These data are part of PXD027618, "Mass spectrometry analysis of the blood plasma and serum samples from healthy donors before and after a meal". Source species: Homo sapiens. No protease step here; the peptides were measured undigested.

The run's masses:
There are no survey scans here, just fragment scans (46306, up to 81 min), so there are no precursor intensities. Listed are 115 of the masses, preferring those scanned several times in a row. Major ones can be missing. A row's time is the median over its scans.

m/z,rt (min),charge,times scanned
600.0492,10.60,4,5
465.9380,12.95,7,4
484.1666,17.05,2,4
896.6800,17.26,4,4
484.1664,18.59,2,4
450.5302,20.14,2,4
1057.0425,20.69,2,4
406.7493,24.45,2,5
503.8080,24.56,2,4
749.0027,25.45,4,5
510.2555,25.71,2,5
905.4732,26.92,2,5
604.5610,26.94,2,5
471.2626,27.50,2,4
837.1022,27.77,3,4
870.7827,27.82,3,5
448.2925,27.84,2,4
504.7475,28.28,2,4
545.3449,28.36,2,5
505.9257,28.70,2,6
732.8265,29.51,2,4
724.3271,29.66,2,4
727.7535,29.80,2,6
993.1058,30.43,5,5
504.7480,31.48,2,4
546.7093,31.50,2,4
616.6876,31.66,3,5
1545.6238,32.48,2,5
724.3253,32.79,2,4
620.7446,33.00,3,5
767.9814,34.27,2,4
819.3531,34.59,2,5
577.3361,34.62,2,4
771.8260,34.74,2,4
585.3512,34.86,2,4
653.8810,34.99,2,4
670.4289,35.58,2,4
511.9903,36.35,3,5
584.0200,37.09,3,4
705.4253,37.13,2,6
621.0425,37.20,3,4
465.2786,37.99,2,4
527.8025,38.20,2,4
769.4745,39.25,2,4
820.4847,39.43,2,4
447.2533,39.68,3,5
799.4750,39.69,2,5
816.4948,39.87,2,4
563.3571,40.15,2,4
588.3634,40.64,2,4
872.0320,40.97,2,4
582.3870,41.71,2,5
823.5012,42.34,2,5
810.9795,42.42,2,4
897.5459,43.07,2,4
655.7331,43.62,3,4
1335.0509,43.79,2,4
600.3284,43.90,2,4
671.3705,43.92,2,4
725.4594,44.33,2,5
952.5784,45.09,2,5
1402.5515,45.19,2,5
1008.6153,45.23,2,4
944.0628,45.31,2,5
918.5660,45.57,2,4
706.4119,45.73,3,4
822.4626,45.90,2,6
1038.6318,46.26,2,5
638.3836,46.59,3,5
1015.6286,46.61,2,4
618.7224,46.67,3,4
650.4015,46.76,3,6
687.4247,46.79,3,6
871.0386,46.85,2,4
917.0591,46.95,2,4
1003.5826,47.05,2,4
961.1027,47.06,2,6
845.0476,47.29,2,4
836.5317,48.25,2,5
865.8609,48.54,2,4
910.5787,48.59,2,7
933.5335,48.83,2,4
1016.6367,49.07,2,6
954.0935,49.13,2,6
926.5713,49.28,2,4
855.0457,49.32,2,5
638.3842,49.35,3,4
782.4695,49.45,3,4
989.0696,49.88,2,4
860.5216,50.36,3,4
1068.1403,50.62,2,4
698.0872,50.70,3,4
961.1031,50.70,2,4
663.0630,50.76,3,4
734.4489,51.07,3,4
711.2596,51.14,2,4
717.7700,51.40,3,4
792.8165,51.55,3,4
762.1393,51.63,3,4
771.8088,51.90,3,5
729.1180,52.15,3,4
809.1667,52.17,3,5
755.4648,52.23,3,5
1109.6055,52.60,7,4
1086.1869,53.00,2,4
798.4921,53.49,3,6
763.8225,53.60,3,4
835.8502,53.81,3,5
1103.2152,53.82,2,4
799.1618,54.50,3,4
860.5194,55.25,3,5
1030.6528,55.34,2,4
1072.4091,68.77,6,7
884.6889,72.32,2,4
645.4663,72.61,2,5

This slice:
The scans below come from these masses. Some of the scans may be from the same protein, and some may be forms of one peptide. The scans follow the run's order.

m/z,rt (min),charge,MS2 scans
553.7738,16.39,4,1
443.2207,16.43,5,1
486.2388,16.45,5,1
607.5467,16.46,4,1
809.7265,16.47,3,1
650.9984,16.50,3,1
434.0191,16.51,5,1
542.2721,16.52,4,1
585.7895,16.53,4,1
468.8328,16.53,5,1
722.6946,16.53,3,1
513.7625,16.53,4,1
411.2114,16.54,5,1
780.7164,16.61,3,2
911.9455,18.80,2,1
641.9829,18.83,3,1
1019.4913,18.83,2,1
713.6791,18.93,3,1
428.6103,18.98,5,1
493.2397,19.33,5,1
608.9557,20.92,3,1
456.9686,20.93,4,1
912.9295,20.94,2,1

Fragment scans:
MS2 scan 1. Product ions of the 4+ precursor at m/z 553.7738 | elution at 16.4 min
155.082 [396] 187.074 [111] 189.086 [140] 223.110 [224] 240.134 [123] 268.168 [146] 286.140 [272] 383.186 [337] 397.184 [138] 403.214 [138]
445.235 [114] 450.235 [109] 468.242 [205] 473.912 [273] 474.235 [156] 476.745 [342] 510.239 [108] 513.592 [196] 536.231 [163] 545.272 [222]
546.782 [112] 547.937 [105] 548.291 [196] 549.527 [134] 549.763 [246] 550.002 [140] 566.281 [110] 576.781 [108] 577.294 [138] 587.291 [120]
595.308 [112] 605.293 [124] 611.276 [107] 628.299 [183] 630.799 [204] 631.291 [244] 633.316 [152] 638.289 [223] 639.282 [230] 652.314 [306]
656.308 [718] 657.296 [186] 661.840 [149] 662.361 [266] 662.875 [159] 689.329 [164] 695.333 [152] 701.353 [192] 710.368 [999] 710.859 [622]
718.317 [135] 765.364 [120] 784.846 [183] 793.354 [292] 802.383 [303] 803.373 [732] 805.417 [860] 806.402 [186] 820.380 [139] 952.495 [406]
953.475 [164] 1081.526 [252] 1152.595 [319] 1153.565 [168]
Fragment ions:
* 155.082 = internal PG
* 240.134 = b2-18
* 268.168 = internal PGI
* 397.184 = b7^2+
* 403.214 = y8^2+
* 468.242 = y9-17^2+
* 473.912 = y14^3+
* 474.235 = b9^2+
* 476.745 = y9^2+
* 549.527 = precursor-17^4+
* 566.281 = b11^2+
* 576.781 = y11^2+
* 628.299 = a6
* 630.799 = b12^2+
* 631.291 = b12^2+ iso1
* 633.316 = y12^2+
* 638.289 = b6-18
* 639.282 = b6-17
* 652.314 = y19^3+
* 656.308 = b6
* 661.840 = y13^2+
* 695.333 = y20^3+
* 701.353 = y14-18^2+
* 710.368 = y14^2+
* 710.859 = y14^2+ iso1
* 765.364 = a7
* 793.354 = b7
* 805.417 = y8
* 952.495 = y9
* 1081.526 = y10
* 1152.595 = y11
Rank 1: KESSSHHPGIAEFPSRGKSSS - 99%

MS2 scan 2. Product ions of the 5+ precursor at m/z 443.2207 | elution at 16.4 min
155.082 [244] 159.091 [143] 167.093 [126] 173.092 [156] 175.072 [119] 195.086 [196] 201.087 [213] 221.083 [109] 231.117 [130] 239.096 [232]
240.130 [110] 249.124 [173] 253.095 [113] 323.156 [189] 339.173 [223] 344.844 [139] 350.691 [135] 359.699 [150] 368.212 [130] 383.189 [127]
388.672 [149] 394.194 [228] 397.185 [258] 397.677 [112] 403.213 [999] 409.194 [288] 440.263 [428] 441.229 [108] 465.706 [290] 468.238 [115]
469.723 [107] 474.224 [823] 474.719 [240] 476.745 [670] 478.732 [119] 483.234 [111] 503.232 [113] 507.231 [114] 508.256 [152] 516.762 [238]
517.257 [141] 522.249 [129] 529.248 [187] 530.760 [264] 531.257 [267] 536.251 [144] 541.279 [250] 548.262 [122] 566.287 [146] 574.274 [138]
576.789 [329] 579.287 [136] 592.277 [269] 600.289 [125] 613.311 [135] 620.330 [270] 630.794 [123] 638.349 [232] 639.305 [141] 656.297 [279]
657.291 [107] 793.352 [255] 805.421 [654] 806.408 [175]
Same neutral mass as scan 1, at another charge and at about the same time. Recurring here: scan 1's b7^2+, b9^2+, b11^2+, b12^2+, y8, y8^2+, y9^2+ and y11^2+.
Fragment ions:
* 155.082 = internal PG
* 173.092 = b3^2+
* 175.072 = y2-18
* 201.087 = internal AE
* 240.130 = b2-18
* 388.672 = b7-17^2+
* 394.194 = y8-18^2+
* 397.185 = b7^2+
* 403.213 = y8^2+
* 465.706 = b9-17^2+
* 468.238 = y9-17^2+
* 474.224 = b9^2+
* 474.719 = b9^2+ iso1
* 476.745 = y9^2+
* 522.249 = b10-17^2+
* 530.760 = b10^2+
* 531.257 = b15^3+
* 541.279 = y10^2+
* 566.287 = b11^2+
* 576.789 = y11^2+
* 630.794 = b12^2+
* 656.297 = b6
* 657.291 = b6 iso1
* 793.352 = b7
* 805.421 = y8
Rank 1: KESSSHHPGIAEFPSRGKSSS - 90%

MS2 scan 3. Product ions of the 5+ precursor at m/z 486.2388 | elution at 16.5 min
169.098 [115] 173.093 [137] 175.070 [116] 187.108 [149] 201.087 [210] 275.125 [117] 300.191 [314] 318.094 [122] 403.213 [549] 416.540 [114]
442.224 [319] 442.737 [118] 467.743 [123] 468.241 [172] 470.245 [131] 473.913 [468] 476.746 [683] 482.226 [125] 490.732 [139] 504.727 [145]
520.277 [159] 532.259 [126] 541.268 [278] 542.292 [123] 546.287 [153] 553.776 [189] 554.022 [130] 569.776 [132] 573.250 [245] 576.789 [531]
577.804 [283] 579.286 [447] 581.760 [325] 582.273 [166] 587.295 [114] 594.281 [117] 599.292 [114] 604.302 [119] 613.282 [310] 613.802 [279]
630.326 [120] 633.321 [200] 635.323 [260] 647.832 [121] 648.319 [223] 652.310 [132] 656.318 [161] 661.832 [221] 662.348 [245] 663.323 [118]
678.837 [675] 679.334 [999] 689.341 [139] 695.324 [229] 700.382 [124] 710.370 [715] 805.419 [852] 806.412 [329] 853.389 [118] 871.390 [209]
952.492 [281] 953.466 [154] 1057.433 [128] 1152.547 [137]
Against scan 2, this peptide measures about 215.09 Da heavier. Shared peaks include that scan's y8, y8^2+, y9^2+, y10^2+ and y11^2+. Moved by the same mass, divided by the ion's charge: scan 2's b6 to 871.390 (b8 here), b7^2+ to 504.727 (b9^2+ here), b9^2+ to 581.760 (b11^2+ here).
Fragment ions:
* 173.093 = internal AE-28
* 175.070 = y2-18
* 201.087 = internal AE
* 275.125 = internal HH
* 403.213 = y8^2+
* 467.743 = y9-18^2+
* 468.241 = y9-17^2+
* 473.913 = y14^3+
* 476.746 = y9^2+
* 504.727 = b9^2+
* 532.259 = y10-18^2+
* 541.268 = y10^2+
* 573.250 = b11-17^2+
* 576.789 = y11^2+
* 581.760 = b11^2+
* 594.281 = y17^3+
* 604.302 = y6-17
* 633.321 = y12^2+
* 652.310 = y19^3+
* 661.832 = y13^2+
* 695.324 = y20^3+
* 710.370 = y14^2+
* 805.419 = y8
* 806.412 = y8 iso1
* 853.389 = b8-18
* 871.390 = b8
* 952.492 = y9
* 1152.547 = y11
Rank 1: NTKESSSHHPGIAEFPSRGKSSS - 99%

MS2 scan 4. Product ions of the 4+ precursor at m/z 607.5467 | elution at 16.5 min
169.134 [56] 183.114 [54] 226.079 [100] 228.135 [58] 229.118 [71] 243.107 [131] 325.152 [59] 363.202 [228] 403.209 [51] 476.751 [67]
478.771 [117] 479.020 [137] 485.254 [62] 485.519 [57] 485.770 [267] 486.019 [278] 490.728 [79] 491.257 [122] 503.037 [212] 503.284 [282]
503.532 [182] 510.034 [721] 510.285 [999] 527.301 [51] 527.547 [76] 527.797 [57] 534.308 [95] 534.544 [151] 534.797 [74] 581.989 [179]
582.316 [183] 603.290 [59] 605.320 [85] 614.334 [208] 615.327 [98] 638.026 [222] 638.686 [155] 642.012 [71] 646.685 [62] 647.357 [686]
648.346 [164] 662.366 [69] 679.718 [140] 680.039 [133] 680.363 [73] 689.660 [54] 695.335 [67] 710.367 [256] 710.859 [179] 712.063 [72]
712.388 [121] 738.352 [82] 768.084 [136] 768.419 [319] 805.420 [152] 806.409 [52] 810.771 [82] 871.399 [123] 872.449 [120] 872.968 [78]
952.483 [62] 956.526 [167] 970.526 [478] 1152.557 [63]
Same neutral mass as scan 3, in a different charge state and at about the same time. Shared peaks include scan 3's b8, y8, y8^2+, y9, y9^2+, y11, y14^2+ and y20^3+.
Fragment ions:
* 403.209 = y8^2+
* 476.751 = y9^2+
* 603.290 = precursor-17^4+
* 695.335 = y20^3+
* 710.367 = y14^2+
* 710.859 = y14^2+ iso1
* 738.352 = b14^2+
* 805.420 = y8
* 871.399 = b8
* 952.483 = y9
* 1152.557 = y11
Rank 1: NTKESSSHHPGIAEFPSRGKSSS - 90%

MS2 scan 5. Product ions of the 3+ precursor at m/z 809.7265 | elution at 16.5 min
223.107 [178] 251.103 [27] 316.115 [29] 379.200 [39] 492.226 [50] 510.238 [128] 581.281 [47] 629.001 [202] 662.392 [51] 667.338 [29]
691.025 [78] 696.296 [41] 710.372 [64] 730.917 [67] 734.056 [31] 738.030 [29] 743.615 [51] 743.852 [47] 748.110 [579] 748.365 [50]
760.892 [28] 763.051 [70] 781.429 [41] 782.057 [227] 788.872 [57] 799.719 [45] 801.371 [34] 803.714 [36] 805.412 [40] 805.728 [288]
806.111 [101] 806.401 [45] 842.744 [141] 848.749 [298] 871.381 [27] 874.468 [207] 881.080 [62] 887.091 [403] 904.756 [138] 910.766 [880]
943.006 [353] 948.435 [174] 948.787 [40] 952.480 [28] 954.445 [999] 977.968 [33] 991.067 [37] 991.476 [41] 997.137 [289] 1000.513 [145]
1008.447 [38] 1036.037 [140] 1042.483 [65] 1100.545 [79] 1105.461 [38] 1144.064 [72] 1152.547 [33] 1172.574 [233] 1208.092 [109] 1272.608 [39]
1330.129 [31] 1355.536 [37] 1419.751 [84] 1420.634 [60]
Same neutral mass as scan 4, at another charge and at about the same time. Shared peaks include scan 4's b8, y8, y9, y11 and y14^2+.
Fragment ions:
* 710.372 = y14^2+
* 738.030 = y21^3+
* 803.714 = precursor-18^3+
* 805.412 = y8
* 871.381 = b8
* 952.480 = y9
* 977.968 = y19^2+
* 1008.447 = b9
* 1042.483 = y20^2+
* 1105.461 = b10
* 1152.547 = y11
* 1419.751 = y14
Rank 1: NTKESSSHHPGIAEFPSRGKSSS - 90%

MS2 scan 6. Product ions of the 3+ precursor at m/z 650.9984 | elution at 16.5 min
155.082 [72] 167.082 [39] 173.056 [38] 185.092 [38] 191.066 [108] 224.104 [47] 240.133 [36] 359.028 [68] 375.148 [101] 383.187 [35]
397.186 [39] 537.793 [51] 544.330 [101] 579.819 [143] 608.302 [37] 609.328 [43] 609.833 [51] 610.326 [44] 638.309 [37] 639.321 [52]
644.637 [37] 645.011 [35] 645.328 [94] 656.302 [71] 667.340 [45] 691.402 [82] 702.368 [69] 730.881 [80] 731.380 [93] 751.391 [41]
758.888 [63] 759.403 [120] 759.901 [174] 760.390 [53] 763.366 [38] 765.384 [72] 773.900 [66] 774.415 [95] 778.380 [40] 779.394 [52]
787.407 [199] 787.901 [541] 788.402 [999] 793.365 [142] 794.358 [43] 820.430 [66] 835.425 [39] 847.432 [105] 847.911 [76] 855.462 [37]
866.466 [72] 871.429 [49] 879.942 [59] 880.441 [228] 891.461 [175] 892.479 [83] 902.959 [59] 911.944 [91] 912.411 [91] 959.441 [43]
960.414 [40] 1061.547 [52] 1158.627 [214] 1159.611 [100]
Relative to scan 1, the neutral mass is about 261.09 Da lighter. The peaks in common include scan 1's b6, b7 and b7^2+. Moved by the same mass, divided by the ion's charge: scan 1's y8 to 544.330 (y5 here), y9 to 691.402 (y6 here), y10 to 820.430 (y7 here), y14^2+ to 579.819 (y11^2+ here), y20^3+ to 608.302 (y17^3+ here).
Fragment ions:
* 240.133 = b2-18
* 397.186 = b7^2+
* 544.330 = y5
* 579.819 = y11^2+
* 608.302 = y17^3+
* 638.309 = b6-18
* 639.321 = y12-18^2+
* 645.011 = precursor-18^3+
* 645.328 = precursor-17^3+
* 656.302 = b6
* 691.402 = y6
* 751.391 = y14-18^2+
* 760.390 = y14^2+
* 793.365 = b7
* 794.358 = b7 iso1
* 820.430 = y7
* 847.432 = y16^2+
* 891.461 = y8
* 892.479 = y8 iso1
* 902.959 = b17^2+
* 911.944 = y17^2+
* 1061.547 = y10
* 1158.627 = y11
Rank 1: KESSSHHPGIAEFPSRGK - 99%

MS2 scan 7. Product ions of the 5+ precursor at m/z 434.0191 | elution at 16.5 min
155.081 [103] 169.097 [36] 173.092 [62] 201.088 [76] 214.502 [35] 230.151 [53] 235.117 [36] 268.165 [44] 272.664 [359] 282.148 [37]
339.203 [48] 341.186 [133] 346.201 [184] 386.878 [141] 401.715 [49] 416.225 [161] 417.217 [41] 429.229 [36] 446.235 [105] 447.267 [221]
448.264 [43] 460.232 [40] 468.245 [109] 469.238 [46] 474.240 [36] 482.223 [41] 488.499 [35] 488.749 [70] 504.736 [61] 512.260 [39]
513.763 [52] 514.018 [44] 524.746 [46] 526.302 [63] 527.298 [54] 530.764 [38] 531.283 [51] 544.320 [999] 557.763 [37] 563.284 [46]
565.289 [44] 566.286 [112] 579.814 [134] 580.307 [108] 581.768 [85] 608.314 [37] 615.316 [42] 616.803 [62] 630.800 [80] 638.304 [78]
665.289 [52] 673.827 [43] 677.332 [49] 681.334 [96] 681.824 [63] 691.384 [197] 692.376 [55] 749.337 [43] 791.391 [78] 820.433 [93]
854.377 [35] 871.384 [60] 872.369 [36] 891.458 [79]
Compared with scan 6, this peptide measures about 215.09 Da heavier. Recurring here: that scan's y5, y7, y8, y11^2+ and y17^3+. Moved by the same mass, divided by the ion's charge: scan 6's b6 to 871.384 (b8 here), b7^2+ to 504.736 (b9^2+ here).
Fragment ions:
* 155.081 = internal PG
* 173.092 = internal AE-28
* 201.088 = internal AE
* 230.151 = internal TK
* 235.117 = internal HP
* 268.165 = internal PGI
* 272.664 = y5^2+
* 339.203 = internal PGIA
* 346.201 = y6^2+
* 386.878 = y11^3+
* 401.715 = y7-18^2+
* 446.235 = y8^2+
* 447.267 = y4
* 448.264 = y4 iso1
* 468.245 = internal PGIAE
* 504.736 = b9^2+
* 526.302 = y5-18
* 527.298 = y5-17
* 531.283 = y10^2+
* 544.320 = y5
* 565.289 = y16^3+
* 579.814 = y11^2+
* 580.307 = y11^2+ iso1
* 581.768 = b11^2+
* 608.314 = y17^3+
* 615.316 = internal PGIAEF
* 638.304 = b12^2+
* 665.289 = b13-17^2+
* 673.827 = b13^2+
* 691.384 = y6
* 692.376 = y6 iso1
* 820.433 = y7
* 854.377 = b8-17
* 871.384 = b8
* 891.458 = y8
Rank 1: NTKESSSHHPGIAEFPSRGK - 99%

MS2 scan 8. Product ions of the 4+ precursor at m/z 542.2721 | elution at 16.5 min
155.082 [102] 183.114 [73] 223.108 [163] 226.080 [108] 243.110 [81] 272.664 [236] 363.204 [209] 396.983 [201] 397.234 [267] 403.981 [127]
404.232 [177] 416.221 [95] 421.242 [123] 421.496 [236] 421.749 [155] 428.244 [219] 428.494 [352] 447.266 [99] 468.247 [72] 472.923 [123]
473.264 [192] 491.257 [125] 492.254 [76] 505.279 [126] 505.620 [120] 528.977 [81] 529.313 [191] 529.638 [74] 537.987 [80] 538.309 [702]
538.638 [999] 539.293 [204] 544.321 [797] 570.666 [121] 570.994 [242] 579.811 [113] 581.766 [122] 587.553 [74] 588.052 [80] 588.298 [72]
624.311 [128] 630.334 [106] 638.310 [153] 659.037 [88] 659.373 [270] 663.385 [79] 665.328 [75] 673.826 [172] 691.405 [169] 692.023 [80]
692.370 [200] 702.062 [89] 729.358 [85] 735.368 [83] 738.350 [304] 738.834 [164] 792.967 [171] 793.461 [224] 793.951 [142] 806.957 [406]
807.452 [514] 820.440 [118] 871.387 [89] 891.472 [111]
Same neutral mass as scan 7, at another charge and at about the same time. The peaks in common include that scan's b12^2+, b13^2+, y4, y5, y5^2+, y7, y8 and y11^2+.
Fragment ions:
* 272.664 = y5^2+
* 447.266 = y4
* 468.247 = internal PGIAE
* 544.321 = y5
* 579.811 = y11^2+
* 581.766 = b11^2+
* 638.310 = b12^2+
* 673.826 = b13^2+
* 738.350 = b14^2+
* 820.440 = y7
* 871.387 = b8
* 891.472 = y8
Rank 1: NTKESSSHHPGIAEFPSRGK - 90%

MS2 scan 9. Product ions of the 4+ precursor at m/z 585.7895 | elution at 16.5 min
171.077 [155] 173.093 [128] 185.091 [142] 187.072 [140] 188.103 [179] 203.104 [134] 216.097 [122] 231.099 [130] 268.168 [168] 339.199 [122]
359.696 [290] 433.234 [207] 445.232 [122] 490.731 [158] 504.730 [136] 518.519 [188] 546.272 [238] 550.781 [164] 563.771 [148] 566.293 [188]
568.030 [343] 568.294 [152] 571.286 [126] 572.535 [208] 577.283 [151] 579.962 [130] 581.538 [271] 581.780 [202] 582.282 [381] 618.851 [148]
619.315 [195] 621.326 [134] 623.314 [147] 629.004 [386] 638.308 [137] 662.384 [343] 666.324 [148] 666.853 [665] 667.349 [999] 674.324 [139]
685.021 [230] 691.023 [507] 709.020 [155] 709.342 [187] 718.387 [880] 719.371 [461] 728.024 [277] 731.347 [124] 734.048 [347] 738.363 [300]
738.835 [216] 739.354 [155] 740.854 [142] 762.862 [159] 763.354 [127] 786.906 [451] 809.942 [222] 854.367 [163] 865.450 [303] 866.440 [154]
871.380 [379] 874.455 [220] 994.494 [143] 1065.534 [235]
Relative to scan 3, the neutral mass is about 87.03 Da lighter. Recurring here: that scan's b8 and b9^2+. Shifted by that mass, divided by the ion's charge: that scan's y8 to 718.387 (y7 here), y8^2+ to 359.696 (y7^2+ here), y9 to 865.450 (y8 here), y9^2+ to 433.234 (y8^2+ here), y11 to 1065.534 (y10 here).
Fragment ions:
* 188.103 = a2
* 216.097 = b2
* 268.168 = internal PGI
* 339.199 = internal PGIA
* 359.696 = y7^2+
* 433.234 = y8^2+
* 504.730 = b9^2+
* 581.538 = precursor-17^4+
* 581.780 = b11^2+
* 621.326 = y6
* 623.314 = y18^3+
* 638.308 = b12^2+
* 666.324 = y19^3+
* 666.853 = y13^2+
* 667.349 = y13^2+ iso1
* 709.020 = y20^3+
* 718.387 = y7
* 738.363 = b14^2+
* 854.367 = b8-17
* 865.450 = y8
* 866.440 = y8 iso1
* 871.380 = b8
* 994.494 = y9
* 1065.534 = y10
Rank 1: NTKESSSHHPGIAEFPSRGKSS - 99%

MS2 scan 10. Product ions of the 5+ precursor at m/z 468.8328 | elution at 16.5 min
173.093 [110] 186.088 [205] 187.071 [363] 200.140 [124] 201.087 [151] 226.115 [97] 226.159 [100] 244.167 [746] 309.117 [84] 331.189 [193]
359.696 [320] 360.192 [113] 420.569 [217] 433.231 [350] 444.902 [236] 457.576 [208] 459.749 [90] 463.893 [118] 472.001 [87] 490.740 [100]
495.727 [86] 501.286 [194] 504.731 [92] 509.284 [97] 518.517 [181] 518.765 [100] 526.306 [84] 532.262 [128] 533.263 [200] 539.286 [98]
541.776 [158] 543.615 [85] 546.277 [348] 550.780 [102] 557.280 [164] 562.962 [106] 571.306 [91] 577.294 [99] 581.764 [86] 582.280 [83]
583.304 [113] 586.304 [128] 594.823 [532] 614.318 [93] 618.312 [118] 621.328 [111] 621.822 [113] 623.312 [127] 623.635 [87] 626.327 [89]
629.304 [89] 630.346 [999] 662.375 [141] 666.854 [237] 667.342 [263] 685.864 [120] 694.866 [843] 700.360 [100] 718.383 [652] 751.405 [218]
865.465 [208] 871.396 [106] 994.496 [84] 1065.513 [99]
Same neutral mass as scan 9, at another charge and at about the same time. Shared peaks include scan 9's y7, y7^2+, y8, y8^2+, y9, y10, y13^2+ and y18^3+.
Fragment ions:
* 359.696 = y7^2+
* 360.192 = y4-18
* 433.231 = y8^2+
* 444.902 = y13^3+
* 495.727 = b9-18^2+
* 504.731 = b9^2+
* 526.306 = internal PSRGK
* 533.263 = y10^2+
* 581.764 = b11^2+
* 618.312 = y12^2+
* 621.328 = y6
* 623.312 = y18^3+
* 629.304 = b6-18
* 666.854 = y13^2+
* 700.360 = y7-18
* 718.383 = y7
* 865.465 = y8
* 871.396 = b8
* 994.496 = y9
* 1065.513 = y10
Rank 1: NTKESSSHHPGIAEFPSRGKSS - 90%

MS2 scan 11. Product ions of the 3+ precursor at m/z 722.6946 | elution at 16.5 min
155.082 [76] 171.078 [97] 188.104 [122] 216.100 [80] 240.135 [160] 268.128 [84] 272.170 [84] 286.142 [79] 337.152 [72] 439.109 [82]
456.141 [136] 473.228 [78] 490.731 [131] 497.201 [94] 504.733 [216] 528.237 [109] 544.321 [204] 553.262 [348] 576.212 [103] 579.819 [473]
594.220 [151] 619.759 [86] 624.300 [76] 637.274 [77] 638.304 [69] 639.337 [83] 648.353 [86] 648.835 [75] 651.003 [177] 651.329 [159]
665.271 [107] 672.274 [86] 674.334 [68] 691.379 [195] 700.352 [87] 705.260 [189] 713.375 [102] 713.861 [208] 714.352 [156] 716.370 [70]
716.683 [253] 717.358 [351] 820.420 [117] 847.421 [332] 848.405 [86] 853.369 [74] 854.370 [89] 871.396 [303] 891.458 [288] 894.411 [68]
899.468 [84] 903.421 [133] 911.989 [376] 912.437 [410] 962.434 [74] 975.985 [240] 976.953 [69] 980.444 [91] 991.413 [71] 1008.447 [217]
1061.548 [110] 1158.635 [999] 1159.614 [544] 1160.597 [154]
The same neutral mass as scan 8, at another charge and at about the same time. The peaks in common include scan 8's b8, b12^2+, y5, y8 and y11^2+.
Fragment ions:
* 155.082 = internal PG
* 188.104 = a2
* 216.100 = b2
* 473.228 = b4
* 504.733 = b9^2+
* 544.321 = y5
* 553.262 = b10^2+
* 579.819 = y11^2+
* 638.304 = b12^2+
* 639.337 = y12-18^2+
* 648.353 = y12^2+
* 651.003 = y18^3+
* 651.329 = y18^3+ iso1
* 691.379 = y6
* 716.683 = precursor-18^3+
* 820.420 = y7
* 847.421 = y16^2+
* 853.369 = b8-18
* 854.370 = b8-17
* 871.396 = b8
* 891.458 = y8
* 903.421 = y17-17^2+
* 975.985 = y18^2+
* 980.444 = a9
* 991.413 = b9-17
* 1008.447 = b9
* 1061.548 = y10
* 1158.635 = y11
Rank 1: NTKESSSHHPGIAEFPSRGK - 90%

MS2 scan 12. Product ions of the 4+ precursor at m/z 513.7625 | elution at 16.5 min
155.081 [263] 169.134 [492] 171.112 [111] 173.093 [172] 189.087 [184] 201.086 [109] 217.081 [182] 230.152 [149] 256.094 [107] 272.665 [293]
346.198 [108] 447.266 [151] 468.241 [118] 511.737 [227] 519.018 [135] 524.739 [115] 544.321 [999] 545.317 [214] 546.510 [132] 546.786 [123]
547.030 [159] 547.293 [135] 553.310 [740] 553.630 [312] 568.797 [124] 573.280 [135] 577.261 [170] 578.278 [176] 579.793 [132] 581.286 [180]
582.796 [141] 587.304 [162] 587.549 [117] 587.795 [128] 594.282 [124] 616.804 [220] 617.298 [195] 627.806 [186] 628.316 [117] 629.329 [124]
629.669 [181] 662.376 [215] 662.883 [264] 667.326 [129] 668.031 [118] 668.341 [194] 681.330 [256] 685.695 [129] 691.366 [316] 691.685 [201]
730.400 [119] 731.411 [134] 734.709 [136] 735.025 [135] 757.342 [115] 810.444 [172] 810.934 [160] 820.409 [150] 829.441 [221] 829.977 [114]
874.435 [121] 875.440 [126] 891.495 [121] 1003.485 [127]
Against scan 7, the neutral mass is about 114.04 Da lighter. The peaks in common include scan 7's y4, y5, y5^2+ and y6^2+. Shifted by that mass, divided by the ion's charge: that scan's b8 to 757.342 (b7 here), b11^2+ to 524.739 (b10^2+ here), b12^2+ to 581.286 (b11^2+ here), b13^2+ to 616.804 (b12^2+ here).
Fragment ions:
* 230.152 = b2
* 272.665 = y5^2+
* 346.198 = y6^2+
* 447.266 = y4
* 468.241 = internal PGIAE
* 524.739 = b10^2+
* 544.321 = y5
* 545.317 = y5 iso1
* 581.286 = b11^2+
* 616.804 = b12^2+
* 617.298 = b12^2+ iso1
* 681.330 = b13^2+
* 691.366 = y6
* 757.342 = b7
* 820.409 = y7
* 874.435 = y8-17
* 875.440 = y8-17 iso1
* 891.495 = y8
Rank 1: TKESSSHHPGIAEFPSRGK - 90%

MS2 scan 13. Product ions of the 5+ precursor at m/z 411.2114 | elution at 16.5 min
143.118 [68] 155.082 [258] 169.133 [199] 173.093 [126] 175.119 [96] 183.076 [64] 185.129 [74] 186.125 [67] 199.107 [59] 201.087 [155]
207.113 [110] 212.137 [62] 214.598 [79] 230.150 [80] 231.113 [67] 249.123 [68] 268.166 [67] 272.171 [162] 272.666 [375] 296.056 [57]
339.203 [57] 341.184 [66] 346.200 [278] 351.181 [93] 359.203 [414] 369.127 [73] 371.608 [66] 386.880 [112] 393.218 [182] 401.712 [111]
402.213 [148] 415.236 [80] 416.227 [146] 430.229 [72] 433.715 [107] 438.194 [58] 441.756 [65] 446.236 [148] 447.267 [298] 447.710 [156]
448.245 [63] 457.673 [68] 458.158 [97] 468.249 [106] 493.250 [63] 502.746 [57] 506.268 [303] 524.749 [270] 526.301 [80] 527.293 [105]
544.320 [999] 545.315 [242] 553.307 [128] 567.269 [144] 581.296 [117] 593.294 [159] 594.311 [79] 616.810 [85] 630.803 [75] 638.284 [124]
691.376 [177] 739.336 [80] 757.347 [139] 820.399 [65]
Same neutral mass as scan 12, at another charge and at about the same time. Recurring here: scan 12's b11^2+, b12^2+, y4, y5, y5^2+, y6, y6^2+ and y7.
Fragment ions:
* 155.082 = internal PG
* 173.093 = internal AE-28
* 183.076 = internal AE-18
* 185.129 = internal IA
* 186.125 = y2-18
* 201.087 = internal AE
* 212.137 = b2-18
* 230.150 = b2
* 268.166 = internal PGI
* 272.666 = y5^2+
* 339.203 = internal PGIA
* 341.184 = b3-18
* 346.200 = y6^2+
* 359.203 = b3
* 386.880 = y11^3+
* 401.712 = y7-18^2+
* 402.213 = y7-17^2+
* 430.229 = y4-17
* 446.236 = b4
* 447.267 = y4
* 447.710 = b8^2+
* 468.249 = internal PGIAE
* 524.749 = b10^2+
* 526.301 = y5-18
* 527.293 = y5-17
* 544.320 = y5
* 545.315 = y5 iso1
* 581.296 = b11^2+
* 616.810 = b12^2+
* 691.376 = y6
* 739.336 = b7-18
* 757.347 = b7
* 820.399 = y7
Rank 1: TKESSSHHPGIAEFPSRGK - 99%

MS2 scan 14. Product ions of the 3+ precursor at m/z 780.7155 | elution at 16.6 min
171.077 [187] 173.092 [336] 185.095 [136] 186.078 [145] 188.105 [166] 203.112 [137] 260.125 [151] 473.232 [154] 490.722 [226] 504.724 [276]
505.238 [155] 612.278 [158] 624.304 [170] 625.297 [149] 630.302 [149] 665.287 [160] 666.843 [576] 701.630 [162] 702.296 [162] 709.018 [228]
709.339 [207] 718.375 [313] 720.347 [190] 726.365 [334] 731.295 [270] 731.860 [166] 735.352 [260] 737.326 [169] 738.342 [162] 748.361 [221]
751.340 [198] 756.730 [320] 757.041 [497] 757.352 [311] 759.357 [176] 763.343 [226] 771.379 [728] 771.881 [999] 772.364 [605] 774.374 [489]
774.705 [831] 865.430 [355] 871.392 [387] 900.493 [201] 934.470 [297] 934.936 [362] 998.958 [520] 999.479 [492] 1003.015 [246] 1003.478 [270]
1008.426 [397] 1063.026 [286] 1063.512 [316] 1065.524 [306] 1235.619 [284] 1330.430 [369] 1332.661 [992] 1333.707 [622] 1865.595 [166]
Same neutral mass as scan 10, in a different charge state and at about the same time. Shared peaks include scan 10's b8, b9^2+, y7, y10 and y13^2+.
Fragment ions:
* 188.105 = a2
* 473.232 = b4
* 504.724 = b9^2+
* 665.287 = b13-17^2+
* 666.843 = y13^2+
* 709.018 = y20^3+
* 718.375 = y7
* 726.365 = y14-18^2+
* 735.352 = y14^2+
* 738.342 = b14^2+
* 774.705 = precursor-18^3+
* 865.430 = y8
* 871.392 = b8
* 934.470 = y18^2+
* 998.958 = y19^2+
* 1008.426 = b9
* 1063.026 = y20^2+
* 1063.512 = y20^2+ iso1
* 1065.524 = y10
* 1235.619 = y12
* 1332.661 = y13
Rank 1: NTKESSSHHPGIAEFPSRGKSS - 90%

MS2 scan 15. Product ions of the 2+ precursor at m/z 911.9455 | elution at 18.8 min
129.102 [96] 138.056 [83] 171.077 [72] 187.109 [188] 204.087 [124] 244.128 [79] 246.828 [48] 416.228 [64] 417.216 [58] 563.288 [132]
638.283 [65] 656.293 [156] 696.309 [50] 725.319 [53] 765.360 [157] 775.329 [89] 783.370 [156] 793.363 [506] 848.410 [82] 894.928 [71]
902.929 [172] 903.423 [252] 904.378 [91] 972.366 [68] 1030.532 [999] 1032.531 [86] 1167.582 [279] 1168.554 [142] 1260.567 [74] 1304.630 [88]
Against scan 6, the neutral mass is about 128.10 Da lighter. Recurring here: that scan's b6 and b7. Shifted by that mass, divided by the ion's charge: that scan's y5 to 416.228 (y4 here), y11 to 1030.532 (y10 here), y16^2+ to 783.370 (y15^2+ here).
Fragment ions:
* 416.228 = y4
* 563.288 = y5
* 638.283 = b6-18
* 656.293 = b6
* 765.360 = a7
* 775.329 = b7-18
* 783.370 = y15^2+
* 793.363 = b7
* 902.929 = precursor-18^2+
* 903.423 = precursor-17^2+
* 1030.532 = y10
* 1167.582 = y11
* 1260.567 = b12
* 1304.630 = y12
Rank 1: KESSSHHPGIAEFPSRG - 90%

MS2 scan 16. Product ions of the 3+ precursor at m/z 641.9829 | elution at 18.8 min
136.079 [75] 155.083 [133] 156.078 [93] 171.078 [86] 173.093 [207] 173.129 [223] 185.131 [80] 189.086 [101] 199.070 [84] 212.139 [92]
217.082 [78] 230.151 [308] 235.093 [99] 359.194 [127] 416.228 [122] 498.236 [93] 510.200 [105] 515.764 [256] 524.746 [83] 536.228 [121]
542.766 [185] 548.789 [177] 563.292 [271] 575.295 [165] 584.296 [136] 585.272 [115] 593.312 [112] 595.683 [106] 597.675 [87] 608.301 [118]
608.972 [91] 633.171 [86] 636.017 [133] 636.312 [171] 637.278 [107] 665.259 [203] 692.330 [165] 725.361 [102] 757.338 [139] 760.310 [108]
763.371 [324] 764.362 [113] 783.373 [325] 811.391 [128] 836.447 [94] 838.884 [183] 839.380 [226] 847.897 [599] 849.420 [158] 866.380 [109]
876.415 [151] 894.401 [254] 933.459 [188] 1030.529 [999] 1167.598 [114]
Compared with scan 15, this peptide measures about 101.05 Da heavier. Recurring here: that scan's y4, y5, y10, y11 and y15^2+. Shifted by that mass: that scan's b6 to 757.338 (b7 here), b7 to 894.401 (b8 here).
Fragment ions:
* 155.083 = internal PG
* 185.131 = internal IA
* 189.086 = internal ES-28
* 199.070 = internal ES-18
* 212.139 = b2-18
* 217.082 = internal ES
* 230.151 = b2
* 359.194 = b3
* 416.228 = y4
* 515.764 = y10^2+
* 524.746 = b10^2+
* 563.292 = y5
* 575.295 = y11-18^2+
* 584.296 = y11^2+
* 608.301 = b12-17^2+
* 636.312 = precursor-17^3+
* 692.330 = y6
* 757.338 = b7
* 763.371 = y7
* 764.362 = y7 iso1
* 783.373 = y15^2+
* 838.884 = y16-18^2+
* 839.380 = y16-17^2+
* 847.897 = y16^2+
* 876.415 = b8-18
* 894.401 = b8
* 933.459 = y9
* 1030.529 = y10
* 1167.598 = y11
Rank 1: TKESSSHHPGIAEFPSRG - 99%

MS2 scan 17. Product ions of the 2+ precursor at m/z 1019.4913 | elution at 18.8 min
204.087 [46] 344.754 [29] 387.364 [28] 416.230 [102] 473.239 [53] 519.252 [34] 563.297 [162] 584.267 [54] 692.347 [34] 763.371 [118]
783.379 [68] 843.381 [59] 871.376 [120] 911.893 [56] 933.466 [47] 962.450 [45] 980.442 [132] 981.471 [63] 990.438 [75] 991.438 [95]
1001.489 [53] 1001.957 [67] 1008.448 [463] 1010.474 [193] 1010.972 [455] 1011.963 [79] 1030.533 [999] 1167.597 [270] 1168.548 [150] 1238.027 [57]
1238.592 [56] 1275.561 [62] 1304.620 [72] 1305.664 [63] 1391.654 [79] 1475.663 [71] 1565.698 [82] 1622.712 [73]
Relative to scan 16, the neutral mass is about 114.04 Da heavier. Recurring here: that scan's y4, y5, y7, y9, y10, y11 and y15^2+. Shifted by that mass: that scan's b3 to 473.239 (b4 here), b7 to 871.376 (b8 here), b8 to 1008.448 (b9 here).
Fragment ions:
* 416.230 = y4
* 473.239 = b4
* 563.297 = y5
* 692.347 = y6
* 763.371 = y7
* 783.379 = y15^2+
* 843.381 = a8
* 871.376 = b8
* 933.466 = y9
* 962.450 = y18^2+
* 980.442 = a9
* 990.438 = b9-18
* 991.438 = b9-17
* 1008.448 = b9
* 1010.474 = precursor-18^2+
* 1010.972 = precursor-17^2+
* 1030.533 = y10
* 1167.597 = y11
* 1275.561 = b12
* 1304.620 = y12
* 1391.654 = y13
* 1475.663 = b14
* 1565.698 = y15
* 1622.712 = b15
Rank 1: NTKESSSHHPGIAEFPSRG - 99%

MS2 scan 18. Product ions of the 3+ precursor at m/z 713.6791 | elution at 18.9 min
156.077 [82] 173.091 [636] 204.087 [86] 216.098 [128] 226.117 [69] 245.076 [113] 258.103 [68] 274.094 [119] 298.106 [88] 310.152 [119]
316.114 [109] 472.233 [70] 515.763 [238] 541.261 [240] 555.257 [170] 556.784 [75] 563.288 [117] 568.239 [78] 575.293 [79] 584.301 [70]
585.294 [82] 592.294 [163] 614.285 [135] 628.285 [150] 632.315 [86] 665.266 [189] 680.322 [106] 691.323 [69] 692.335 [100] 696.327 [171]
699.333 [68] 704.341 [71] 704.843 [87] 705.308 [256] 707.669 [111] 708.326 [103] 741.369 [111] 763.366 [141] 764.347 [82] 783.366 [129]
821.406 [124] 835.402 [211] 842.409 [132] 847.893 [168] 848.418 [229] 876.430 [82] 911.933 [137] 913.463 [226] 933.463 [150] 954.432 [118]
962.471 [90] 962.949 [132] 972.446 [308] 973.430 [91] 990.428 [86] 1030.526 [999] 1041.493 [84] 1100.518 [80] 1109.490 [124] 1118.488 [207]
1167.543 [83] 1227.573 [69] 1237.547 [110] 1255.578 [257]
Against scan 17, this peptide measures about 101.05 Da heavier. Shared peaks include scan 17's y5, y6, y7, y9, y10, y15^2+ and y18^2+. Moved by the same mass: scan 17's b9 to 1109.490 (b10 here).
Fragment ions:
* 216.098 = b2
* 515.763 = y10^2+
* 555.257 = b10^2+
* 563.288 = y5
* 575.293 = y11-18^2+
* 584.301 = y11^2+
* 680.322 = b13-17^2+
* 692.335 = y6
* 696.327 = y13^2+
* 707.669 = precursor-18^3+
* 763.366 = y7
* 783.366 = y15^2+
* 835.402 = b8
* 847.893 = y16^2+
* 876.430 = y8
* 911.933 = y17^2+
* 933.463 = y9
* 954.432 = b18^2+
* 962.471 = y18^2+
* 972.446 = b9
* 1030.526 = y10
* 1109.490 = b10
* 1167.543 = y11
Rank 1: TNTKESSSHHPGIAEFPSRG - 99%

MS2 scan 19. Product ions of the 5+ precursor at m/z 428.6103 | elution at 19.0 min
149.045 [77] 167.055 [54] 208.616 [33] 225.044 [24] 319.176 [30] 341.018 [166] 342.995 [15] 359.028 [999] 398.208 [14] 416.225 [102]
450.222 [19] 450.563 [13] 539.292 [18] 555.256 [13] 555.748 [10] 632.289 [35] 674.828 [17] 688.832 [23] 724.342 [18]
Fragment ions:
* 208.616 = y4^2+
* 319.176 = y3
* 398.208 = y4-18
* 416.225 = y4
* 555.256 = b10^2+
* 555.748 = b10^2+ iso1
* 632.289 = b12^2+
* 688.832 = b13^2+
Rank 1: TNTKESSSHHPGIAEFPSRG - 90%

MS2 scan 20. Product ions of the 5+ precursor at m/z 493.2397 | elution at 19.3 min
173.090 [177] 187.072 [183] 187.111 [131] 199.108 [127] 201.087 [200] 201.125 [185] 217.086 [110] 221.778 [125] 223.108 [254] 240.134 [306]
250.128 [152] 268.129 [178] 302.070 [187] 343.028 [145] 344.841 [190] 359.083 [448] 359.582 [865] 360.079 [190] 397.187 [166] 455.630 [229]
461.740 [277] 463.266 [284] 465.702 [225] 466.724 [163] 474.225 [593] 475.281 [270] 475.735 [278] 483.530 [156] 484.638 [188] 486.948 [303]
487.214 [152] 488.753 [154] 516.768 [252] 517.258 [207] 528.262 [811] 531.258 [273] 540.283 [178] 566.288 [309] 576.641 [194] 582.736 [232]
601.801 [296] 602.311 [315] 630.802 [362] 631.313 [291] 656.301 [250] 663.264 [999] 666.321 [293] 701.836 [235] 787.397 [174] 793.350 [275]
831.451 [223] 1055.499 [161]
Against scan 2, this peptide measures about 250.09 Da heavier. Recurring here: scan 2's b3^2+, b6, b7, b7^2+, b9^2+, b11^2+, b12^2+ and b15^3+. Shifted by that mass, divided by the ion's charge: that scan's y8 to 1055.499 (y10 here), y8^2+ to 528.262 (y10^2+ here), y9^2+ to 601.801 (y11^2+ here), y10^2+ to 666.321 (y12^2+ here), y11^2+ to 701.836 (y13^2+ here).
Fragment ions:
* 173.090 = b3^2+
* 240.134 = b2-18
* 397.187 = b7^2+
* 465.702 = b9-17^2+
* 474.225 = b9^2+
* 528.262 = y10^2+
* 531.258 = b15^3+
* 566.288 = b11^2+
* 601.801 = y11^2+
* 602.311 = b17^3+
* 630.802 = b12^2+
* 631.313 = b12^2+ iso1
* 656.301 = b6
* 666.321 = y12^2+
* 701.836 = y13^2+
* 787.397 = b15-18^2+
* 793.350 = b7
* 1055.499 = y10
Rank 1: KESSSHHPGIAEFPSRGKSSSYS - 90%

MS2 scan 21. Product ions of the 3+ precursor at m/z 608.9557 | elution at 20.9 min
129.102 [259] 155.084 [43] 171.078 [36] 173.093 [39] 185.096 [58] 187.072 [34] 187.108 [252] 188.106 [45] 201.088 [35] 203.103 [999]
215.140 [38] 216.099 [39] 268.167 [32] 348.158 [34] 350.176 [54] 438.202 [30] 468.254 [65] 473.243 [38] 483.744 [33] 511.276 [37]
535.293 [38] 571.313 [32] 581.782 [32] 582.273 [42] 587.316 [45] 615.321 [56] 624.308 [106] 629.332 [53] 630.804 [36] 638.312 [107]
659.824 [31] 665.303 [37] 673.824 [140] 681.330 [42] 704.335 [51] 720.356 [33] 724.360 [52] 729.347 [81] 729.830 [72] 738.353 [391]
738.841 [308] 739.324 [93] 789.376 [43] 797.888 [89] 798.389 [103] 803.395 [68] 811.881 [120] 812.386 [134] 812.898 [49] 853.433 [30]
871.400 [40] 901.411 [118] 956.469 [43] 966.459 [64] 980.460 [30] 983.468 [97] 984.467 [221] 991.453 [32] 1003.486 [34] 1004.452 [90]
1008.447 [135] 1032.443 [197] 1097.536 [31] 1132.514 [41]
Relative to scan 17, the neutral mass is about 213.12 Da lighter. The peaks in common include scan 17's b4 and b9. Moved by the same mass: that scan's y4 to 203.103 (y2 here), y5 to 350.176 (y3 here), y9 to 720.356 (y7 here).
Fragment ions:
* 155.084 = internal PG
* 173.093 = internal AE-28
* 185.096 = y2-18
* 188.106 = a2
* 201.088 = internal AE
* 203.103 = y2
* 216.099 = b2
* 268.167 = internal PGI
* 348.158 = internal AEF
* 350.176 = y3
* 468.254 = internal PGIAE
* 473.243 = b4
* 581.782 = b11^2+
* 582.273 = b11^2+ iso1
* 615.321 = internal PGIAEF
* 624.308 = y12-18^2+
* 638.312 = b12^2+
* 665.303 = b13-17^2+
* 673.824 = b13^2+
* 720.356 = y7
* 729.347 = b14-18^2+
* 729.830 = b14-17^2+
* 738.353 = b14^2+
* 803.395 = b15-17^2+
* 811.881 = b15^2+
* 812.386 = b15^2+ iso1
* 812.898 = b15^2+ iso2
* 871.400 = b8
* 980.460 = a9
* 991.453 = b9-17
* 1008.447 = b9
Rank 1: NTKESSSHHPGIAEFPS - 99%

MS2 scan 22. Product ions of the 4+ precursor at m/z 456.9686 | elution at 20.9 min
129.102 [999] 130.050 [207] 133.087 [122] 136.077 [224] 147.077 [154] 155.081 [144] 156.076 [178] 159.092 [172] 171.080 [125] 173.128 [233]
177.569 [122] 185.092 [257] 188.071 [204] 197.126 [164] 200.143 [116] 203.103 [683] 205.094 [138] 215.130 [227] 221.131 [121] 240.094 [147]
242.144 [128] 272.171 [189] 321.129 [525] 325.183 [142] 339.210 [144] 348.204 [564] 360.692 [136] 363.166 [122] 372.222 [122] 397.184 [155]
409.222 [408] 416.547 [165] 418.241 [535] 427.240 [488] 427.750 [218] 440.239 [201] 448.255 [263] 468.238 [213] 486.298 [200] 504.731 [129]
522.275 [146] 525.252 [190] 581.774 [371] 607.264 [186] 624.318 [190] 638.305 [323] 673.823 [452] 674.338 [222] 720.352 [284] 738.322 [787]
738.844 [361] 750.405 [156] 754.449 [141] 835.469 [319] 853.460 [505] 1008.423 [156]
Same neutral mass as scan 21, at another charge and at about the same time. Recurring here: scan 21's b11^2+, b12^2+, b13^2+, y2 and y7.
Fragment ions:
* 185.092 = y2-18
* 203.103 = y2
* 242.144 = internal GIA
* 468.238 = internal PGIAE
* 504.731 = b9^2+
* 581.774 = b11^2+
* 624.318 = y12-18^2+
* 638.305 = b12^2+
* 673.823 = b13^2+
* 720.352 = y7
* 738.322 = b14^2+
* 1008.423 = b9
Rank 1: NTKESSSHHPGIAEFPS - 90%

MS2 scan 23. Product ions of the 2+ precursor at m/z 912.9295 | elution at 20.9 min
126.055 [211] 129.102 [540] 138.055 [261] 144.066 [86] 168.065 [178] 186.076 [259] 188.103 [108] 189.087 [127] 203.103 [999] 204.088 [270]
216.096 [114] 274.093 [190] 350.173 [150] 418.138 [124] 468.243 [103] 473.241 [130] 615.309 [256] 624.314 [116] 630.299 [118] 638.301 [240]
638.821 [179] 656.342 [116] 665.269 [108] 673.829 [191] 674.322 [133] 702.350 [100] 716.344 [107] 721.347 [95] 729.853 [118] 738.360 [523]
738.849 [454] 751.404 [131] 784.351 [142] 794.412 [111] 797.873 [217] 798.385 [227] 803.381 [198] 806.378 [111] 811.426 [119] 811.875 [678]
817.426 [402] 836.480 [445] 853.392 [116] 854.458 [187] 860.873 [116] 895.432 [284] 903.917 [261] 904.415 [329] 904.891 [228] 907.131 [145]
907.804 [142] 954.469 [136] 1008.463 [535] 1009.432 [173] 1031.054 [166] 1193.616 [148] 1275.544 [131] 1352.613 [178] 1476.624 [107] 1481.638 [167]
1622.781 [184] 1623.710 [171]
Same neutral mass as scan 21, in a different charge state and at about the same time. The peaks in common include scan 21's b4, b9, b12^2+, b13^2+, b14^2+, b15^2+, y2 and y3.
Fragment ions:
* 188.103 = a2
* 203.103 = y2
* 216.096 = b2
* 350.173 = y3
* 468.243 = internal PGIAE
* 473.241 = b4
* 615.309 = internal PGIAEF
* 624.314 = y12-18^2+
* 638.301 = b12^2+
* 673.829 = b13^2+
* 674.322 = b13^2+ iso1
* 702.350 = y7-18
* 716.344 = b7-18
* 729.853 = b14-17^2+
* 738.360 = b14^2+
* 738.849 = b14^2+ iso1
* 803.381 = b15-17^2+
* 811.875 = b15^2+
* 817.426 = y8
* 853.392 = b8-18
* 903.917 = precursor-18^2+
* 904.415 = precursor-17^2+
* 954.469 = y9
* 1008.463 = b9
* 1352.613 = y13
* 1481.638 = y14
* 1622.781 = b15
Rank 1: NTKESSSHHPGIAEFPS - 99%

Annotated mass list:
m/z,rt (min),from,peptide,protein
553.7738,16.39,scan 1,KESSSHHPGIAEFPSRGKSSS,FGA
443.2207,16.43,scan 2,KESSSHHPGIAEFPSRGKSSS,FGA
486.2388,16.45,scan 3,NTKESSSHHPGIAEFPSRGKSSS,FGA
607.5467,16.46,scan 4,NTKESSSHHPGIAEFPSRGKSSS,FGA
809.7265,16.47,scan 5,NTKESSSHHPGIAEFPSRGKSSS,FGA
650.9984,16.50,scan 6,KESSSHHPGIAEFPSRGK,FGA
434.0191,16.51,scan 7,NTKESSSHHPGIAEFPSRGK,FGA
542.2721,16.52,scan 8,NTKESSSHHPGIAEFPSRGK,FGA
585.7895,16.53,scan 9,NTKESSSHHPGIAEFPSRGKSS,FGA
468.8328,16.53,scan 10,NTKESSSHHPGIAEFPSRGKSS,FGA
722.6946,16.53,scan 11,NTKESSSHHPGIAEFPSRGK,FGA
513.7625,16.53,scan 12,TKESSSHHPGIAEFPSRGK,FGA
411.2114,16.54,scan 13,TKESSSHHPGIAEFPSRGK,FGA
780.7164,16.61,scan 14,NTKESSSHHPGIAEFPSRGKSS,FGA
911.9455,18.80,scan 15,KESSSHHPGIAEFPSRG,FGA
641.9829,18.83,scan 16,TKESSSHHPGIAEFPSRG,FGA
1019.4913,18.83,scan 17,NTKESSSHHPGIAEFPSRG,FGA
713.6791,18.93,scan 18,TNTKESSSHHPGIAEFPSRG,FGA
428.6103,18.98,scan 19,TNTKESSSHHPGIAEFPSRG,FGA
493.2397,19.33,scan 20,KESSSHHPGIAEFPSRGKSSSYS,FGA
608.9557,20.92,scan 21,NTKESSSHHPGIAEFPS,FGA
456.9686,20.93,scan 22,NTKESSSHHPGIAEFPS,FGA
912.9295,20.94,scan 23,NTKESSSHHPGIAEFPS,FGA

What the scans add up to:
- Scans 1, 2, 3, 4, 5, 6, 7, 8, 9, 10, 11, 12, 13, 14, 15, 16, 17, 18, 19, 20, 21, 22 and 23: 12 peptides of Fibrinogen alpha chain (FGA, P02671). These scans cover residues 555-580 of its 866 residues.